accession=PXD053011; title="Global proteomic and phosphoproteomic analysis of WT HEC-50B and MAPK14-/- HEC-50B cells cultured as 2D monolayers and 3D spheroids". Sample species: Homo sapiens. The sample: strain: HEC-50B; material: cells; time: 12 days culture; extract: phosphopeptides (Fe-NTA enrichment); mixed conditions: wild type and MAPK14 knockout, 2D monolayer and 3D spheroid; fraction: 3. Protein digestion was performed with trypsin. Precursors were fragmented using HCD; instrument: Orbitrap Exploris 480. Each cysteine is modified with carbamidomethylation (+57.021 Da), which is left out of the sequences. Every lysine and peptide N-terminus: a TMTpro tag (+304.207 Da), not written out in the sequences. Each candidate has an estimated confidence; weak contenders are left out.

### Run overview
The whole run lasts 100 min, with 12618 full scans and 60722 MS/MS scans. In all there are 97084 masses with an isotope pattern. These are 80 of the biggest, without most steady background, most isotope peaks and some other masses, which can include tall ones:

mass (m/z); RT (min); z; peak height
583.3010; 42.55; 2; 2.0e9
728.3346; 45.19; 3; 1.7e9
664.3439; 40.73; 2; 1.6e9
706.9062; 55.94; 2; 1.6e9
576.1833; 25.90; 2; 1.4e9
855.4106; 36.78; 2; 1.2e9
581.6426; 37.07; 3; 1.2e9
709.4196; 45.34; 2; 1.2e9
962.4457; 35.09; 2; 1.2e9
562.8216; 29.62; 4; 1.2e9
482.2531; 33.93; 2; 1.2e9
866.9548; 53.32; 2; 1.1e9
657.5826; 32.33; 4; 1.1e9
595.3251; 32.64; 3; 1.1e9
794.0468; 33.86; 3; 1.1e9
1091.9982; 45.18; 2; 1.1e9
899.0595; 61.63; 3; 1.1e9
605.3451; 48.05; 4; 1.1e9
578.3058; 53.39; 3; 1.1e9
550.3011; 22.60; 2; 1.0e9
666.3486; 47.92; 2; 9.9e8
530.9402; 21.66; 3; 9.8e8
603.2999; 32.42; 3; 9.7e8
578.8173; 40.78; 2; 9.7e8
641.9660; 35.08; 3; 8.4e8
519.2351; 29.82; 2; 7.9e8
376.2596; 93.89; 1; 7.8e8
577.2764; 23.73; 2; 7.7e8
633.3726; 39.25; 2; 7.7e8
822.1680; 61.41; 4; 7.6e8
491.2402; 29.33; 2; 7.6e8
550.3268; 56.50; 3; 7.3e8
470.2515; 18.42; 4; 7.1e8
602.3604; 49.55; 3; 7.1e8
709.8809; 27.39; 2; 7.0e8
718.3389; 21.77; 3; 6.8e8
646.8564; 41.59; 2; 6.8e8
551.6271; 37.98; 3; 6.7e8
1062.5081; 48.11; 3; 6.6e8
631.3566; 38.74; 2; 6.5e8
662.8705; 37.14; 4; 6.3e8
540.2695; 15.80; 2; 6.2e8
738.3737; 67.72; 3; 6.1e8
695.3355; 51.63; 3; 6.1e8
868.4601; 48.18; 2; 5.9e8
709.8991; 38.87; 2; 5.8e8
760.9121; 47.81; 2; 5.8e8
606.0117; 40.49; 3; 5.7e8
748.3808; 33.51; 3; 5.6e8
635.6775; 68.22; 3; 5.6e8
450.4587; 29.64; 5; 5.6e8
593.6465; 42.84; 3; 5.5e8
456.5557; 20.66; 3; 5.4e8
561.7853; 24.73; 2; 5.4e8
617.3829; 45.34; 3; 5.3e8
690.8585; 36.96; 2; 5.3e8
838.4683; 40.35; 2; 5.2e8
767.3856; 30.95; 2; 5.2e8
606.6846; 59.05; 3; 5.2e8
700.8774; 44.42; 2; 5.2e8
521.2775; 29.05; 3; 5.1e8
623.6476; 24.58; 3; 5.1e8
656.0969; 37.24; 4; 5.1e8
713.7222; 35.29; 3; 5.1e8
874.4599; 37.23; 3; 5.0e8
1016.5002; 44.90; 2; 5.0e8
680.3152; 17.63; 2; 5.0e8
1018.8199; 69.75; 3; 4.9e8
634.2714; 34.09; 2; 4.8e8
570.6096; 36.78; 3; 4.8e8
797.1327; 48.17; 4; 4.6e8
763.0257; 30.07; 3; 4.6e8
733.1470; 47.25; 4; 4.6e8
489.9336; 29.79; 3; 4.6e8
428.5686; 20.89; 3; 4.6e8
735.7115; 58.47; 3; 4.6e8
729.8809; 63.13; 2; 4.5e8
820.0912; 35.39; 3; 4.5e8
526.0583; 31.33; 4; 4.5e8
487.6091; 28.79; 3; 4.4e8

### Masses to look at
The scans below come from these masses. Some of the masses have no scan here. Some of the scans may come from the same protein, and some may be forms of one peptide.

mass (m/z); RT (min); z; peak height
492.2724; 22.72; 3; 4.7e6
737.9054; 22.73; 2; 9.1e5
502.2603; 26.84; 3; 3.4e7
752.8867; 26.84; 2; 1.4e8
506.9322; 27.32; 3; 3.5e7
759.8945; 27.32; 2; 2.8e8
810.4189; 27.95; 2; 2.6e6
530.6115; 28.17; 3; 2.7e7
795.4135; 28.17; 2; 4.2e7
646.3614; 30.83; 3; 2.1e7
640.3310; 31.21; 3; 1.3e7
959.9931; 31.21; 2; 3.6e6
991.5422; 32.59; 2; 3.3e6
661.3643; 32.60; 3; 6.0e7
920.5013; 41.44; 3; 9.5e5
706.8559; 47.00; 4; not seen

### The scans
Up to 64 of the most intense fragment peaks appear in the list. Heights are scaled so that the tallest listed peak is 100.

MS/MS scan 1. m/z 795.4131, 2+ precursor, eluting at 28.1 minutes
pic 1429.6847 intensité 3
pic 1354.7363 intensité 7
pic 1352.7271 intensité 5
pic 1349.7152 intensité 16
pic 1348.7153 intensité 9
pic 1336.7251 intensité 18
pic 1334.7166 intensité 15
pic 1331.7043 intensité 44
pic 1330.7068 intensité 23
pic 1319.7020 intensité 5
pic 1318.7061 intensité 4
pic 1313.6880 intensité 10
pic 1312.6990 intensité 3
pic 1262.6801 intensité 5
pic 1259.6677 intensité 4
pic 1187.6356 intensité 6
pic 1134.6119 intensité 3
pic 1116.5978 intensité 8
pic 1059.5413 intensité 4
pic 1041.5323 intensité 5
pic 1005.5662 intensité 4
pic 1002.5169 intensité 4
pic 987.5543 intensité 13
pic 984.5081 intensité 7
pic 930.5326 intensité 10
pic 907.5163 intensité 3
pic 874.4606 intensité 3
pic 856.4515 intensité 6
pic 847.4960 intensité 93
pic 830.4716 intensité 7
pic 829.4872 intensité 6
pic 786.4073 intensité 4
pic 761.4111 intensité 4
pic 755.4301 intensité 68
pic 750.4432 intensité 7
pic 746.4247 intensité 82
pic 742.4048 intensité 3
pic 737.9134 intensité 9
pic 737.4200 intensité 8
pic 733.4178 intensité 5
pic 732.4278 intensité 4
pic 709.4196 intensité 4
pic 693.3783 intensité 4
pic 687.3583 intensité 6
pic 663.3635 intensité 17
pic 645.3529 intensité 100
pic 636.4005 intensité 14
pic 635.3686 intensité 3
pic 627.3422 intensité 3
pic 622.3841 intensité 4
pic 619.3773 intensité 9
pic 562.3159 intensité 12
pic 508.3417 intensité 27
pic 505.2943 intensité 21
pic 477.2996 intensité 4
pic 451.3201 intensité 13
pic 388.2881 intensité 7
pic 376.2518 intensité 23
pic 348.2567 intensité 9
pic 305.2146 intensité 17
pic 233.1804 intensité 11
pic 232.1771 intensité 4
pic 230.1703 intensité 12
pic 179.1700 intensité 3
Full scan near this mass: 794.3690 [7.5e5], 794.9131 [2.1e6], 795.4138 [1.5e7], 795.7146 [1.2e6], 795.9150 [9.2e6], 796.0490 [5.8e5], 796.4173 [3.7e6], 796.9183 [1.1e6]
Ion assignments: [(451.3201, "y1 +K"), (508.3417, "y2 +G"), (636.4005, "y3 +Q"), (750.4432, "y4 +N"), (847.4960, "y5 +P"), (376.2518, "b1 +A"), (505.2943, "b2 +E"), (562.3159, "b3 +G"), (619.3773, "y3-17"), (732.4278, "y4-18"), (733.4178, "y4-17"), (830.4716, "y5-17"), (930.5326, "y6-98"), (987.5543, "y7-98"), (1116.5978, "y8-98"), (645.3529, "b4-98"), (742.4048, "b5-98"), (856.4515, "b6-98"), (984.5081, "b7-98"), (1041.5323, "b8-98"), (348.2567, "a1"), (477.2996, "a2"), (746.4247, "p-98^2"), (786.4073, "p-18^2"), (305.2146, "whole tag")]
Candidate sequences:
* AEGT(ph)PNQGK - 99%
Protein: Ribosome-binding protein 1 (RRBP1, Q9P2E9)

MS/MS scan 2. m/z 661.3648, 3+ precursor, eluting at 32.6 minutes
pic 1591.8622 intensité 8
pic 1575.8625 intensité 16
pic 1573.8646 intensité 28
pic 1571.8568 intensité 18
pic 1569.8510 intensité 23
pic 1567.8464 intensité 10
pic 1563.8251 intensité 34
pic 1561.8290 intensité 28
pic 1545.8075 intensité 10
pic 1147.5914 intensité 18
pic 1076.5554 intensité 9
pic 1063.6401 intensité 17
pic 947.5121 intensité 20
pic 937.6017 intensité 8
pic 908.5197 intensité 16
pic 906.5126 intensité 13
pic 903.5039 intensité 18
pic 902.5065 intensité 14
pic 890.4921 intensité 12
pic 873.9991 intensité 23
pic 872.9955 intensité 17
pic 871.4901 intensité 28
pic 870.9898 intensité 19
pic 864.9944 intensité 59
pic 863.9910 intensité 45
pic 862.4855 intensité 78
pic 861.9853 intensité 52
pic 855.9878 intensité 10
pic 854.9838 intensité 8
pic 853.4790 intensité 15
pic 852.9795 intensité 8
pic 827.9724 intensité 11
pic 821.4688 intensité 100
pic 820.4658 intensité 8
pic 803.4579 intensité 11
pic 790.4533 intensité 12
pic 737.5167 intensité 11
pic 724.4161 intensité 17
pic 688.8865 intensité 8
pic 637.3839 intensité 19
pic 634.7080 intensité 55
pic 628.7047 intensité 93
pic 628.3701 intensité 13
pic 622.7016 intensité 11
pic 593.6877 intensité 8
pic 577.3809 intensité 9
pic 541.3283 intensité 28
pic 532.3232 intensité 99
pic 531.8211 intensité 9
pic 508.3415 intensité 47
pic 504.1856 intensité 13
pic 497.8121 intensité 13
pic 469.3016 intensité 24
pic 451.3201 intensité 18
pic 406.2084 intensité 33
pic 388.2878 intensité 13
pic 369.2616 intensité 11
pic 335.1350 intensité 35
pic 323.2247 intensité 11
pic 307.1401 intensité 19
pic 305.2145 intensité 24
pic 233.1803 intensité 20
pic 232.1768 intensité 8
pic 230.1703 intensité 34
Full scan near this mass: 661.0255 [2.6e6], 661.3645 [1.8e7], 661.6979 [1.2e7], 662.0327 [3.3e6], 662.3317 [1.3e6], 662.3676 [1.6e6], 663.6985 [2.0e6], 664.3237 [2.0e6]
Ion assignments: [(451.3201, "y1 +K"), (508.3415, "y2 +G"), (637.3839, "y3 +E"), (724.4161, "y4 +S"), (821.4688, "y5 +P"), (737.5167, "b1 +K"), (369.2616, "b1^2"), (937.6017, "b3 +AE"), (469.3016, "b3^2"), (497.8121, "b4^2 +G"), (803.4579, "y5-18"), (890.4921, "y6-98"), (947.5121, "y7-98"), (1076.5554, "y8-98"), (1147.5914, "y9-98"), (1063.6401, "b5-98"), (532.3232, "b5-98^2"), (688.8865, "b8-98^2"), (628.7047, "p-98^3"), (305.2145, "whole tag")]
Candidate sequences:
* KAEGS(ph)PSEGK - 99%
Protein: Ribosome-binding protein 1 (RRBP1, Q9P2E9)

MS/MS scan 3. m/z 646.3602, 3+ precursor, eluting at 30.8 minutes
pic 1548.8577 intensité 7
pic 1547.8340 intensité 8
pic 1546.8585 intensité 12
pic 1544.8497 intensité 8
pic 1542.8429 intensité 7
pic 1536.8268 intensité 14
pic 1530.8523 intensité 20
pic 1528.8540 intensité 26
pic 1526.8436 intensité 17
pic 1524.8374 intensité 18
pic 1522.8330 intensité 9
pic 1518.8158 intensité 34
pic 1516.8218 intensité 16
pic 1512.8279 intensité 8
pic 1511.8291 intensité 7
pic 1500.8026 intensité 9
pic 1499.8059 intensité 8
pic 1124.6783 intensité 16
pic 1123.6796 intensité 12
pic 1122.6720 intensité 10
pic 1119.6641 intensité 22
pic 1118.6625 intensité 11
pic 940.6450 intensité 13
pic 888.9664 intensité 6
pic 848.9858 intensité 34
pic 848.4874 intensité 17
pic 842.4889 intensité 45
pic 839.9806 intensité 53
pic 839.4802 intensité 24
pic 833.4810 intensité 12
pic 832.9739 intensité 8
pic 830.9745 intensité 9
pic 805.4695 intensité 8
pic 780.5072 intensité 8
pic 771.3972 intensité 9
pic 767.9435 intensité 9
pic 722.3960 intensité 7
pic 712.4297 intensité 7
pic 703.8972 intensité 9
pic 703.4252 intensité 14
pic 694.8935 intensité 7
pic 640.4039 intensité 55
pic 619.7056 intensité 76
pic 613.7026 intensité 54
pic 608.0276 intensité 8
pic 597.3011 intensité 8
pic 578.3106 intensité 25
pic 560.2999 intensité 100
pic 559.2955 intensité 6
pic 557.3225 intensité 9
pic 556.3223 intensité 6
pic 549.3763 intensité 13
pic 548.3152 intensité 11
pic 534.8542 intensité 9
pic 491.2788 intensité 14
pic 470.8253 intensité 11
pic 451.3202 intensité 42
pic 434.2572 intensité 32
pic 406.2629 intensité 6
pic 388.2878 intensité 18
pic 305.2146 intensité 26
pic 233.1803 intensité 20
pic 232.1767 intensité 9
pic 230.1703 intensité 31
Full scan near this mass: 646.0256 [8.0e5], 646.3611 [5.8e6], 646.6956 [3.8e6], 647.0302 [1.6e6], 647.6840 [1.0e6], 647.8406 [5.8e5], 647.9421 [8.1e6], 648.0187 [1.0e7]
Ion assignments: [(451.3202, "y1 +K"), (940.6450, "y3 +GK"), (470.8253, "y3^2"), (534.8542, "y4^2 +Q"), (640.4039, "y6^2 +PN"), (434.2572, "b1 +E"), (491.2788, "b2 +G"), (703.4252, "y8-98^2"), (560.2999, "b3-98"), (771.3972, "b5-98"), (694.8935, "b8-98^2"), (406.2629, "a1"), (613.7026, "p-98^3"), (305.2146, "whole tag")]
Candidate sequences:
* EGS(ph)PNQGKK - 99%
Protein: Ribosome-binding protein 1 (RRBP1, Q9P2E9)

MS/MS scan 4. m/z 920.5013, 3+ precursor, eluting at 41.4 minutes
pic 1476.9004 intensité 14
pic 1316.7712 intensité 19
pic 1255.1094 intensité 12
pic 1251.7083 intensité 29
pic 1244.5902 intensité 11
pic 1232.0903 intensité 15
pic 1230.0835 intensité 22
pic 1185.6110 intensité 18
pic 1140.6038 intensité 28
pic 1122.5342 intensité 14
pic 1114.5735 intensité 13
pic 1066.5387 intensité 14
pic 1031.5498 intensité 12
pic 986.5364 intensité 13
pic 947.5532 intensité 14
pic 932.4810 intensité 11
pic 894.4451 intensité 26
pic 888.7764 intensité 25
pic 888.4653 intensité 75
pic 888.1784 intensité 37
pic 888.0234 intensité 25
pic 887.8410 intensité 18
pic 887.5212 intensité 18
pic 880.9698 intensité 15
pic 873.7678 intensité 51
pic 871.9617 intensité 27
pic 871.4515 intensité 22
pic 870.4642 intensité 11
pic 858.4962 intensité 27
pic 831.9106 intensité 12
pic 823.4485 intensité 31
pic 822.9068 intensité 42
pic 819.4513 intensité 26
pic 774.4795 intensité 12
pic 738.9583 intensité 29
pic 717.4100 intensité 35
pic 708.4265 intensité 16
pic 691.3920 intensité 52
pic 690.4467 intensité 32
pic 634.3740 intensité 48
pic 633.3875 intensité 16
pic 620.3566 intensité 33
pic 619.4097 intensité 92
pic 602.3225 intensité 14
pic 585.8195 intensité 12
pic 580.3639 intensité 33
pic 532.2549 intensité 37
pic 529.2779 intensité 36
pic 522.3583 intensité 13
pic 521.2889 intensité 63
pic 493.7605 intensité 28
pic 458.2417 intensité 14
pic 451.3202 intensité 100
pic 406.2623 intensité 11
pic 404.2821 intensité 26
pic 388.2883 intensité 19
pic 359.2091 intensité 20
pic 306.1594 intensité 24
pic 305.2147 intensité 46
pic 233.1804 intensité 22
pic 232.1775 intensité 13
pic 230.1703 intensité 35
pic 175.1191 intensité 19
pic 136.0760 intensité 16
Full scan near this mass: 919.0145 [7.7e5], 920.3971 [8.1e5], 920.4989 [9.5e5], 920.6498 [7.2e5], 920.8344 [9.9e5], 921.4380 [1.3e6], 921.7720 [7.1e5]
Ion assignments: [(451.3202, "y1 +K"), (522.3583, "y2 +A"), (619.4097, "y3 +P"), (690.4467, "y4 +A"), (947.5532, "y6 +QE"), (1476.9004, "y8 +PK"), (738.9583, "y8^2"), (774.4795, "y9^2 +A"), (887.5212, "y11^2 +PE"), (406.2623, "b1 +T"), (521.2889, "b2 +D"), (620.3566, "b3 +V"), (691.3920, "b4 +A"), (819.4513, "b5 +Q"), (1114.5735, "b8-98"), (1185.6110, "b9-98"), (986.5364, "b13-98^2"), (887.8410, "p-98^3"), (858.4962, "internal PKQEA"), (305.2147, "whole tag"), (888.0234, "y11^2 iso1"), (888.1784, "p-98^3 iso1")]
Candidate sequences:
* TDVAQS(ph)PEAPKQEAPAK - 99%
Protein: Ribosome-binding protein 1 (RRBP1, Q9P2E9)

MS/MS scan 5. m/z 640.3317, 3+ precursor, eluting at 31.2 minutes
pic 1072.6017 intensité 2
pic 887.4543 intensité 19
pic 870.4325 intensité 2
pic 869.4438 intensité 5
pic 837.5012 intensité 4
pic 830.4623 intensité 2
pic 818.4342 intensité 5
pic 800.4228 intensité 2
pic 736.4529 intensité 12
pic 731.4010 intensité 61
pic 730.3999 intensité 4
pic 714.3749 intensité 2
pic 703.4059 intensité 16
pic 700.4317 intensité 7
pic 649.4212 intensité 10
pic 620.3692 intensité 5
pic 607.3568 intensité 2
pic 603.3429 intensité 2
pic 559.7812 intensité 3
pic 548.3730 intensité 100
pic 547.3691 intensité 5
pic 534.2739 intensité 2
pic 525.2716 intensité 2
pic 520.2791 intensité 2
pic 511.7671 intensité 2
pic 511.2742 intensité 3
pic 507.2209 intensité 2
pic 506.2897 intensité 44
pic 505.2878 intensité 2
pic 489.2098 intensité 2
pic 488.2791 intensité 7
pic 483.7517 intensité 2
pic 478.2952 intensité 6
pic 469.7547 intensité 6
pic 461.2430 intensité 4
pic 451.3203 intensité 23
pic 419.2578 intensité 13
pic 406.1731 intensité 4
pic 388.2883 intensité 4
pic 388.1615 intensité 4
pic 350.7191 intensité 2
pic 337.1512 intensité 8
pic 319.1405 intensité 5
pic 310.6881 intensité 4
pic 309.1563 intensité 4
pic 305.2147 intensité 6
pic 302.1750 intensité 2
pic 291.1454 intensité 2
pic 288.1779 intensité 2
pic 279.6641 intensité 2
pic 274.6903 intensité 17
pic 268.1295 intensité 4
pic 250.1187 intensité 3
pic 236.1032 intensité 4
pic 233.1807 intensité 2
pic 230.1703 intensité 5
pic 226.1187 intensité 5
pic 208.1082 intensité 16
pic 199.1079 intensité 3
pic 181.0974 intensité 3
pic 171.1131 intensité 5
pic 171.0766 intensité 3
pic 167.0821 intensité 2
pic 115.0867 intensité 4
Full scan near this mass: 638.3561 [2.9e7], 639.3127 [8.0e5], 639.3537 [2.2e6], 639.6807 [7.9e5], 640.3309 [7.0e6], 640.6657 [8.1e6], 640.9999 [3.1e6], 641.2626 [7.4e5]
Ion assignments: [(451.3203, "y1 +K"), (548.3730, "y2 +P"), (274.6903, "y2^2"), (649.4212, "y3 +T"), (736.4529, "y4 +S"), (837.5012, "y5 +T"), (419.2578, "b1 +N"), (506.2897, "b2 +S"), (603.3429, "b3 +P"), (731.4010, "b4 +Q"), (818.4342, "b5 +S"), (488.2791, "b2-18"), (714.3749, "b4-17"), (800.4228, "b5-18"), (887.4543, "b6-98"), (478.2952, "a2"), (703.4059, "a4"), (171.1131, "internal PT-28"), (181.0974, "internal PT-18"), (199.1079, "internal PT"), (226.1187, "internal PQ"), (305.2147, "whole tag")]
Candidate sequences:
* NSPQSS(ph)PTSTPK - 98%
Protein: Influenza virus NS1A-binding protein (IVNS1ABP, Q9Y6Y0)

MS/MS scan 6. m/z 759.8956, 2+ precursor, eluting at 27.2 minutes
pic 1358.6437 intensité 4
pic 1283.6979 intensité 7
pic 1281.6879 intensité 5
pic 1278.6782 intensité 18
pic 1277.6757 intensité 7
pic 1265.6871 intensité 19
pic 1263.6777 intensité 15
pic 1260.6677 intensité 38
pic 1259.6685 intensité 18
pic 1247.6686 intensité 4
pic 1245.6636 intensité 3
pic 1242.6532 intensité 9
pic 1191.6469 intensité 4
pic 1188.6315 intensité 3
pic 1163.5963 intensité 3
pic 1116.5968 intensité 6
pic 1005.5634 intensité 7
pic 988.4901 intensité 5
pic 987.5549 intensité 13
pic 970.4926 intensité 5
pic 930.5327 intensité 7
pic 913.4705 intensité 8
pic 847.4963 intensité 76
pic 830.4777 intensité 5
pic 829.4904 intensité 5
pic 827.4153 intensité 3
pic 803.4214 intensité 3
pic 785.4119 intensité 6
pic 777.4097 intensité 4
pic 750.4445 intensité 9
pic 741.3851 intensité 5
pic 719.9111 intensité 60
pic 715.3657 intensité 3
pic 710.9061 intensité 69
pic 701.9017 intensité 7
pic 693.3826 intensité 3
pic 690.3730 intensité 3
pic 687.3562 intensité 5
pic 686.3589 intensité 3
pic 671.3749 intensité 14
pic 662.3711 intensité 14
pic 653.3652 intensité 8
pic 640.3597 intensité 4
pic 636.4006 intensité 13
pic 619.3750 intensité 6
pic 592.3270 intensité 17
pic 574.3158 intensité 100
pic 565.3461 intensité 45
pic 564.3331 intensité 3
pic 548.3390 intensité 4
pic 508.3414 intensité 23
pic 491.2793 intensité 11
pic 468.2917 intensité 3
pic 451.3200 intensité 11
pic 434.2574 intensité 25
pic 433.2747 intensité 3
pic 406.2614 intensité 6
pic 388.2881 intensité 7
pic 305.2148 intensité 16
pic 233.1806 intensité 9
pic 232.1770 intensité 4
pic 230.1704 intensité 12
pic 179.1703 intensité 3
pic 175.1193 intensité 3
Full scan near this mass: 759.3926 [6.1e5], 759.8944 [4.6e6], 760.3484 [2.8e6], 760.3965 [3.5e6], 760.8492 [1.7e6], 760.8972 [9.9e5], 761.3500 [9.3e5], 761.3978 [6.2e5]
Relative to scan 1, the neutral mass is about 71.04 Da lighter. Shared peaks include scan 1's y1, y2, y3, y4 and y5. Shifted by that mass: scan 1's b2 to 434.2574 (b1 here), b3 to 491.2793 (b2 here).
Ion assignments: [(451.3200, "y1 +K"), (508.3414, "y2 +G"), (636.4006, "y3 +Q"), (750.4445, "y4 +N"), (847.4963, "y5 +P"), (434.2574, "b1 +E"), (491.2793, "b2 +G"), (619.3750, "y3-17"), (830.4777, "y5-17"), (930.5327, "y6-98"), (987.5549, "y7-98"), (574.3158, "b3-98"), (671.3749, "b4-98"), (785.4119, "b5-98"), (913.4705, "b6-98"), (970.4926, "b7-98"), (406.2614, "a1"), (710.9061, "p-98^2"), (305.2148, "whole tag")]
Candidate sequences:
* EGT(ph)PNQGK - 99%
Protein: Ribosome-binding protein 1 (RRBP1, Q9P2E9)

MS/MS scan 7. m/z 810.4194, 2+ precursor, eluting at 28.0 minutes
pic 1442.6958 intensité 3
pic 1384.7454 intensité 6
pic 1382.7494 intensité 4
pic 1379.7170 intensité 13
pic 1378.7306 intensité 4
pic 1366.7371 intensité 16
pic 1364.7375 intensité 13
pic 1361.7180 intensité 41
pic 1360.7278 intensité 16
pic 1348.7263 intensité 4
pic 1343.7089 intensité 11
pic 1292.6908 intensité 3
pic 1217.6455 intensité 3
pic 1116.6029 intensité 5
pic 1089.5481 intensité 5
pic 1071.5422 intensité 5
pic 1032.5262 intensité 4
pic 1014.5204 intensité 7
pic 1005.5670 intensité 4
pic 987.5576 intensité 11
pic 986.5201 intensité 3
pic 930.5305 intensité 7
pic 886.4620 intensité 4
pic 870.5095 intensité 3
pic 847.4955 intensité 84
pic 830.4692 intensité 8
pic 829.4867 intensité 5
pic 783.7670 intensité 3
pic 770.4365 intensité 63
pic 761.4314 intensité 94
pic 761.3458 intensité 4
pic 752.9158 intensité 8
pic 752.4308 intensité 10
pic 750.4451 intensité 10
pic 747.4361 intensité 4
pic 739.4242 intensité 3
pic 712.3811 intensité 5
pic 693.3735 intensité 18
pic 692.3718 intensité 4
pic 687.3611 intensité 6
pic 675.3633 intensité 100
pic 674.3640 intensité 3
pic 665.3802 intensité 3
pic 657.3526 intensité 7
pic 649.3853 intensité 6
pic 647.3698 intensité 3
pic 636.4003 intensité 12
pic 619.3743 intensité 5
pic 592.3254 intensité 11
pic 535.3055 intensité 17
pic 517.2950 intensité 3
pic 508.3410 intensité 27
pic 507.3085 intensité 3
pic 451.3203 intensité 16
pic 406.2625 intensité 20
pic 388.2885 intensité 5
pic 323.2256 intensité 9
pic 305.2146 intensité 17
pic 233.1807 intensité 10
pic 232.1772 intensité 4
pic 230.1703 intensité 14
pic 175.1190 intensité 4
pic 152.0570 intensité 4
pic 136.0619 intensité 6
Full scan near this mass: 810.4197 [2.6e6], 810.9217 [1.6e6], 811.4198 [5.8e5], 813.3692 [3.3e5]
Relative to scan 6, the neutral mass is about 101.05 Da heavier. Recurring here: that scan's y1, y2, y3, y4 and y5. Moved by the same mass: that scan's b1 to 535.3055 (b2 here), b2 to 592.3254 (b3 here).
Ion assignments: [(451.3203, "y1 +K"), (508.3410, "y2 +G"), (636.4003, "y3 +Q"), (750.4451, "y4 +N"), (847.4955, "y5 +P"), (406.2625, "b1 +T"), (535.3055, "b2 +E"), (592.3254, "b3 +G"), (619.3743, "y3-17"), (830.4692, "y5-17"), (930.5305, "y6-98"), (987.5576, "y7-98"), (1116.6029, "y8-98"), (517.2950, "b2-18"), (675.3633, "b4-98"), (886.4620, "b6-98"), (1014.5204, "b7-98"), (1071.5422, "b8-98"), (507.3085, "a2"), (761.4314, "p-98^2"), (305.2146, "whole tag")]
Candidate sequences:
* TEGT(ph)PNQGK - 99%
Protein: Ribosome-binding protein 1 (RRBP1, Q9P2E9)

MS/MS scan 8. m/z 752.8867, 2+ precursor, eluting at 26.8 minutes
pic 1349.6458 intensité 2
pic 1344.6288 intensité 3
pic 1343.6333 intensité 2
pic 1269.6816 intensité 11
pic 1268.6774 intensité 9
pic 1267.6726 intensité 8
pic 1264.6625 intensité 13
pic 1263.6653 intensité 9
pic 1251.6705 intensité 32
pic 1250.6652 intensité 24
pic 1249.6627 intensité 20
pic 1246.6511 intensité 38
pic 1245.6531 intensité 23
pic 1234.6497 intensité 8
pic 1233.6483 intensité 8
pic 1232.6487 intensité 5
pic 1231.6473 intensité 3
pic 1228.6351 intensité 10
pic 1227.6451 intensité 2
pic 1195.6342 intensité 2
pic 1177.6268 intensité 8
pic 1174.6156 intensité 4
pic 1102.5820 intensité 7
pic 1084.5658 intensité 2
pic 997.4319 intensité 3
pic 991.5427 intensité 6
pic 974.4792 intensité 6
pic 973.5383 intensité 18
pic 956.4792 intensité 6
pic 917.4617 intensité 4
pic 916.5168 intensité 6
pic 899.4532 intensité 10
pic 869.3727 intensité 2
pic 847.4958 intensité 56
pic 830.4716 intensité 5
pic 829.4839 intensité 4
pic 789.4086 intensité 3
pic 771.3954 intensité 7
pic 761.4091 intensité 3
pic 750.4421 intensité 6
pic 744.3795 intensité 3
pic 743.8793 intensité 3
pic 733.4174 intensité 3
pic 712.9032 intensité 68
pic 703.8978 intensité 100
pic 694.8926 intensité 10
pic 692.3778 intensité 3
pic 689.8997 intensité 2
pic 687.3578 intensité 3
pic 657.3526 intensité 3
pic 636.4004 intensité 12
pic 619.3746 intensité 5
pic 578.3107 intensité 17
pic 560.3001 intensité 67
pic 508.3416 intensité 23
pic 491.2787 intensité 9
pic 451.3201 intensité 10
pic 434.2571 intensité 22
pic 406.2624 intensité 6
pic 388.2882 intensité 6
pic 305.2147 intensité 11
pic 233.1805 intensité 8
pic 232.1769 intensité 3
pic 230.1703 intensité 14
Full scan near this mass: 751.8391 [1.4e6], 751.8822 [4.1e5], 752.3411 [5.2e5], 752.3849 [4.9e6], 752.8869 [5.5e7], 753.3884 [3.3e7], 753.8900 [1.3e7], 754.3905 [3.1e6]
Compared with scan 3, the neutral mass is about 432.30 Da lighter. Recurring here: that scan's b1, b2 and y1. Moved by the same mass: that scan's y3 to 508.3416 (y2 here).
Ion assignments: [(451.3201, "y1 +K"), (508.3416, "y2 +G"), (636.4004, "y3 +Q"), (750.4421, "y4 +N"), (847.4958, "y5 +P"), (434.2571, "b1 +E"), (491.2787, "b2 +G"), (869.3727, "b5 +S(ph)PN"), (997.4319, "b6 +Q"), (619.3746, "y3-17"), (733.4174, "y4-17"), (830.4716, "y5-17"), (916.5168, "y6-98"), (973.5383, "y7-98"), (560.3001, "b3-98"), (657.3526, "b4-98"), (771.3954, "b5-98"), (899.4532, "b6-98"), (956.4792, "b7-98"), (406.2624, "a1"), (703.8978, "p-98^2"), (743.8793, "p-18^2"), (744.3795, "p-17^2"), (305.2147, "whole tag")]
Candidate sequences:
* EGS(ph)PNQGK - 99%
Protein: Ribosome-binding protein 1 (RRBP1, Q9P2E9)

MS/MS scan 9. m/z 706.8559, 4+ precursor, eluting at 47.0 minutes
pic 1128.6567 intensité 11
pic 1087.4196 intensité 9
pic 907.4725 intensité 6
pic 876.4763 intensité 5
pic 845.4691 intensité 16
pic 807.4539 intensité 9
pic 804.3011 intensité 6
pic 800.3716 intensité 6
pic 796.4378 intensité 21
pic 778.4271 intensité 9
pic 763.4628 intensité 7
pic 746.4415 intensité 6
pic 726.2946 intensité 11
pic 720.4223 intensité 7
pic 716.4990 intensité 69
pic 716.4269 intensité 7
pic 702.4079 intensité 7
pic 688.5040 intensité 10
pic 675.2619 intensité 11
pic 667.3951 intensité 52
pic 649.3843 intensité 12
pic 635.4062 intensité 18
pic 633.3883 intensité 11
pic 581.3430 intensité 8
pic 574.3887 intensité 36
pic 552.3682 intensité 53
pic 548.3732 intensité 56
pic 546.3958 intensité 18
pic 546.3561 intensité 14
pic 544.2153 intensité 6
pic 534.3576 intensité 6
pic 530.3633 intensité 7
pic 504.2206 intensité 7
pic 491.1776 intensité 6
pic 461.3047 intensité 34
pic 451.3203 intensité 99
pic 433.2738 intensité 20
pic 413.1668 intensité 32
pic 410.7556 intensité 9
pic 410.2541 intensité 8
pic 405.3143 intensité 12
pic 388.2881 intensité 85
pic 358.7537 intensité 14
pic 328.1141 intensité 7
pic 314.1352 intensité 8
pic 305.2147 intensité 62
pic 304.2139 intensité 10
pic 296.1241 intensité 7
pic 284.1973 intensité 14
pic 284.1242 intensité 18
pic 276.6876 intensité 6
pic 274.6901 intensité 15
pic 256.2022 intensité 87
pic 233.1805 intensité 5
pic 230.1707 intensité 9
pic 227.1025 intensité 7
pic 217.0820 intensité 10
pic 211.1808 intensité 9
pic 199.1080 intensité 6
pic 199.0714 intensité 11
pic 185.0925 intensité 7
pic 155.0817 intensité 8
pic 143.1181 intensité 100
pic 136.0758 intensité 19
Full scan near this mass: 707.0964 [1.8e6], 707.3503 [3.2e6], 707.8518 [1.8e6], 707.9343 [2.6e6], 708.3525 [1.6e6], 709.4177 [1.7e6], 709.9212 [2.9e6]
Ion assignments: [(451.3203, "y1 +K"), (548.3732, "y2 +P"), (274.6901, "y2^2"), (635.4062, "y3 +S"), (763.4628, "y4 +Q"), (433.2738, "b1 +Q"), (546.3561, "b2 +I"), (633.3883, "b3 +S"), (720.4223, "b4 +S"), (807.4539, "b5 +S"), (530.3633, "y2-18"), (746.4415, "y4-17"), (702.4079, "b4-18"), (876.4763, "b6-18"), (305.2147, "whole tag")]
Candidate sequences:
* QISSSSTGCLSS(ph)PNATVQSPK - 35%
* QISSSS(ph)TGCLSSPNATVQSPK - 25%
* QISSSSTGCLS(ph)SPNATVQSPK - 10%
* QISSSST(ph)GCLSSPNATVQSPK - 5%
* something else - 25%
The doubt is over which residue is modified.
Protein: Influenza virus NS1A-binding protein (IVNS1ABP, Q9Y6Y0), if the peptide is right

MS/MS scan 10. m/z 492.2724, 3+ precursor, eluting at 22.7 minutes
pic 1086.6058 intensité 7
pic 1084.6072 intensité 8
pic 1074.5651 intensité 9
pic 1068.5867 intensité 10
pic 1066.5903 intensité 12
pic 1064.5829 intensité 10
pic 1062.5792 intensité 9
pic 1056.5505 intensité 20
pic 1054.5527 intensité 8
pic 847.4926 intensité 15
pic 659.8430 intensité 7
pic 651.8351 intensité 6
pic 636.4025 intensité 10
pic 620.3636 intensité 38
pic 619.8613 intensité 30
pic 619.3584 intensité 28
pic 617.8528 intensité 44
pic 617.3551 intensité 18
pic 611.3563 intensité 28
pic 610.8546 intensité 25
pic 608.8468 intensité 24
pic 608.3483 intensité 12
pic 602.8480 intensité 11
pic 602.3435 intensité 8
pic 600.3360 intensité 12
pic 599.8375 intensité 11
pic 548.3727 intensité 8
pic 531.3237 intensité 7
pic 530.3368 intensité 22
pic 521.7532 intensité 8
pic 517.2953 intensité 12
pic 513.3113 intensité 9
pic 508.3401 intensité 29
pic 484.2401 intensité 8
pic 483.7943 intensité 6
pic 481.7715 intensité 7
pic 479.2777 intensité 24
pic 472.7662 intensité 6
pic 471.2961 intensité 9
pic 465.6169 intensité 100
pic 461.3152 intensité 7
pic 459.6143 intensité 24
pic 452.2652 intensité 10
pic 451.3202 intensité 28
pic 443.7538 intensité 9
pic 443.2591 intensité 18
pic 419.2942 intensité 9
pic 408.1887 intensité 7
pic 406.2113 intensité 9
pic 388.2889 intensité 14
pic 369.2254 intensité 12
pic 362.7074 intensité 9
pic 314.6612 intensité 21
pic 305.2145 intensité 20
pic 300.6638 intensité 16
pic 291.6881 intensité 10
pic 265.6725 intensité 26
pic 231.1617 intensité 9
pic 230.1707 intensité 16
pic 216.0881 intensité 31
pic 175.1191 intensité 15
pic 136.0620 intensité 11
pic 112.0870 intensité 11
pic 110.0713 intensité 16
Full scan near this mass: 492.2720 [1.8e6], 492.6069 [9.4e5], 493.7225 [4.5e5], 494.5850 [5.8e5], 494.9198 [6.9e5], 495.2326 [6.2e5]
Ion assignments: [(451.3202, "y1 +K"), (508.3401, "y2 +G"), (636.4025, "y3 +Q"), (847.4926, "y5 +PN"), (461.3152, "b1 +R"), (231.1617, "b1^2"), (314.6612, "b2^2 +S(ph)"), (484.2401, "b5^2 +PNQ"), (530.3368, "b2-98"), (265.6725, "b2-98^2"), (459.6143, "p-98^3"), (112.0870, "Imm-R-17"), (305.2145, "whole tag")]
Candidate sequences:
* RS(ph)PNQGK - 98%
Protein: Ribosome-binding protein 1 (RRBP1, Q9P2E9)

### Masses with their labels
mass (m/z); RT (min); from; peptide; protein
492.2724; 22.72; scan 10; RS(ph)PNQGK; RRBP1
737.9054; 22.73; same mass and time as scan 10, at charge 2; RS(ph)PNQGK; RRBP1
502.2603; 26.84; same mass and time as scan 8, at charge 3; EGS(ph)PNQGK; RRBP1
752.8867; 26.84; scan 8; EGS(ph)PNQGK; RRBP1
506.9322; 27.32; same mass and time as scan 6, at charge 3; EGT(ph)PNQGK; RRBP1
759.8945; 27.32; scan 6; EGT(ph)PNQGK; RRBP1
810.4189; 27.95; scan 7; TEGT(ph)PNQGK; RRBP1
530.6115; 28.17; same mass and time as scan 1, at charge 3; AEGT(ph)PNQGK; RRBP1
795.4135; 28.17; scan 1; AEGT(ph)PNQGK; RRBP1
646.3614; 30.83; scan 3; EGS(ph)PNQGKK; RRBP1
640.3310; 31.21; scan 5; NSPQSS(ph)PTSTPK; IVNS1ABP
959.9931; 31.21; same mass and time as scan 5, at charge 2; NSPQSS(ph)PTSTPK; IVNS1ABP
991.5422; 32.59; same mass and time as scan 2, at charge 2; KAEGS(ph)PSEGK; RRBP1
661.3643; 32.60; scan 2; KAEGS(ph)PSEGK; RRBP1
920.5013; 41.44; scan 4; TDVAQS(ph)PEAPKQEAPAK; RRBP1
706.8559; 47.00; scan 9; QISSSSTGCLSS(ph)PNATVQSPK (only a guess); IVNS1ABP, if the peptide is right

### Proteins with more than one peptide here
- Scans 1, 2, 3, 4, 6, 7, 8 and 10: 8 peptides of Ribosome-binding protein 1 (RRBP1, Q9P2E9). These scans cover residues 222-230, 232-240, 532-538, 569-578, 581-589 and 610-626 of its 1410 residues.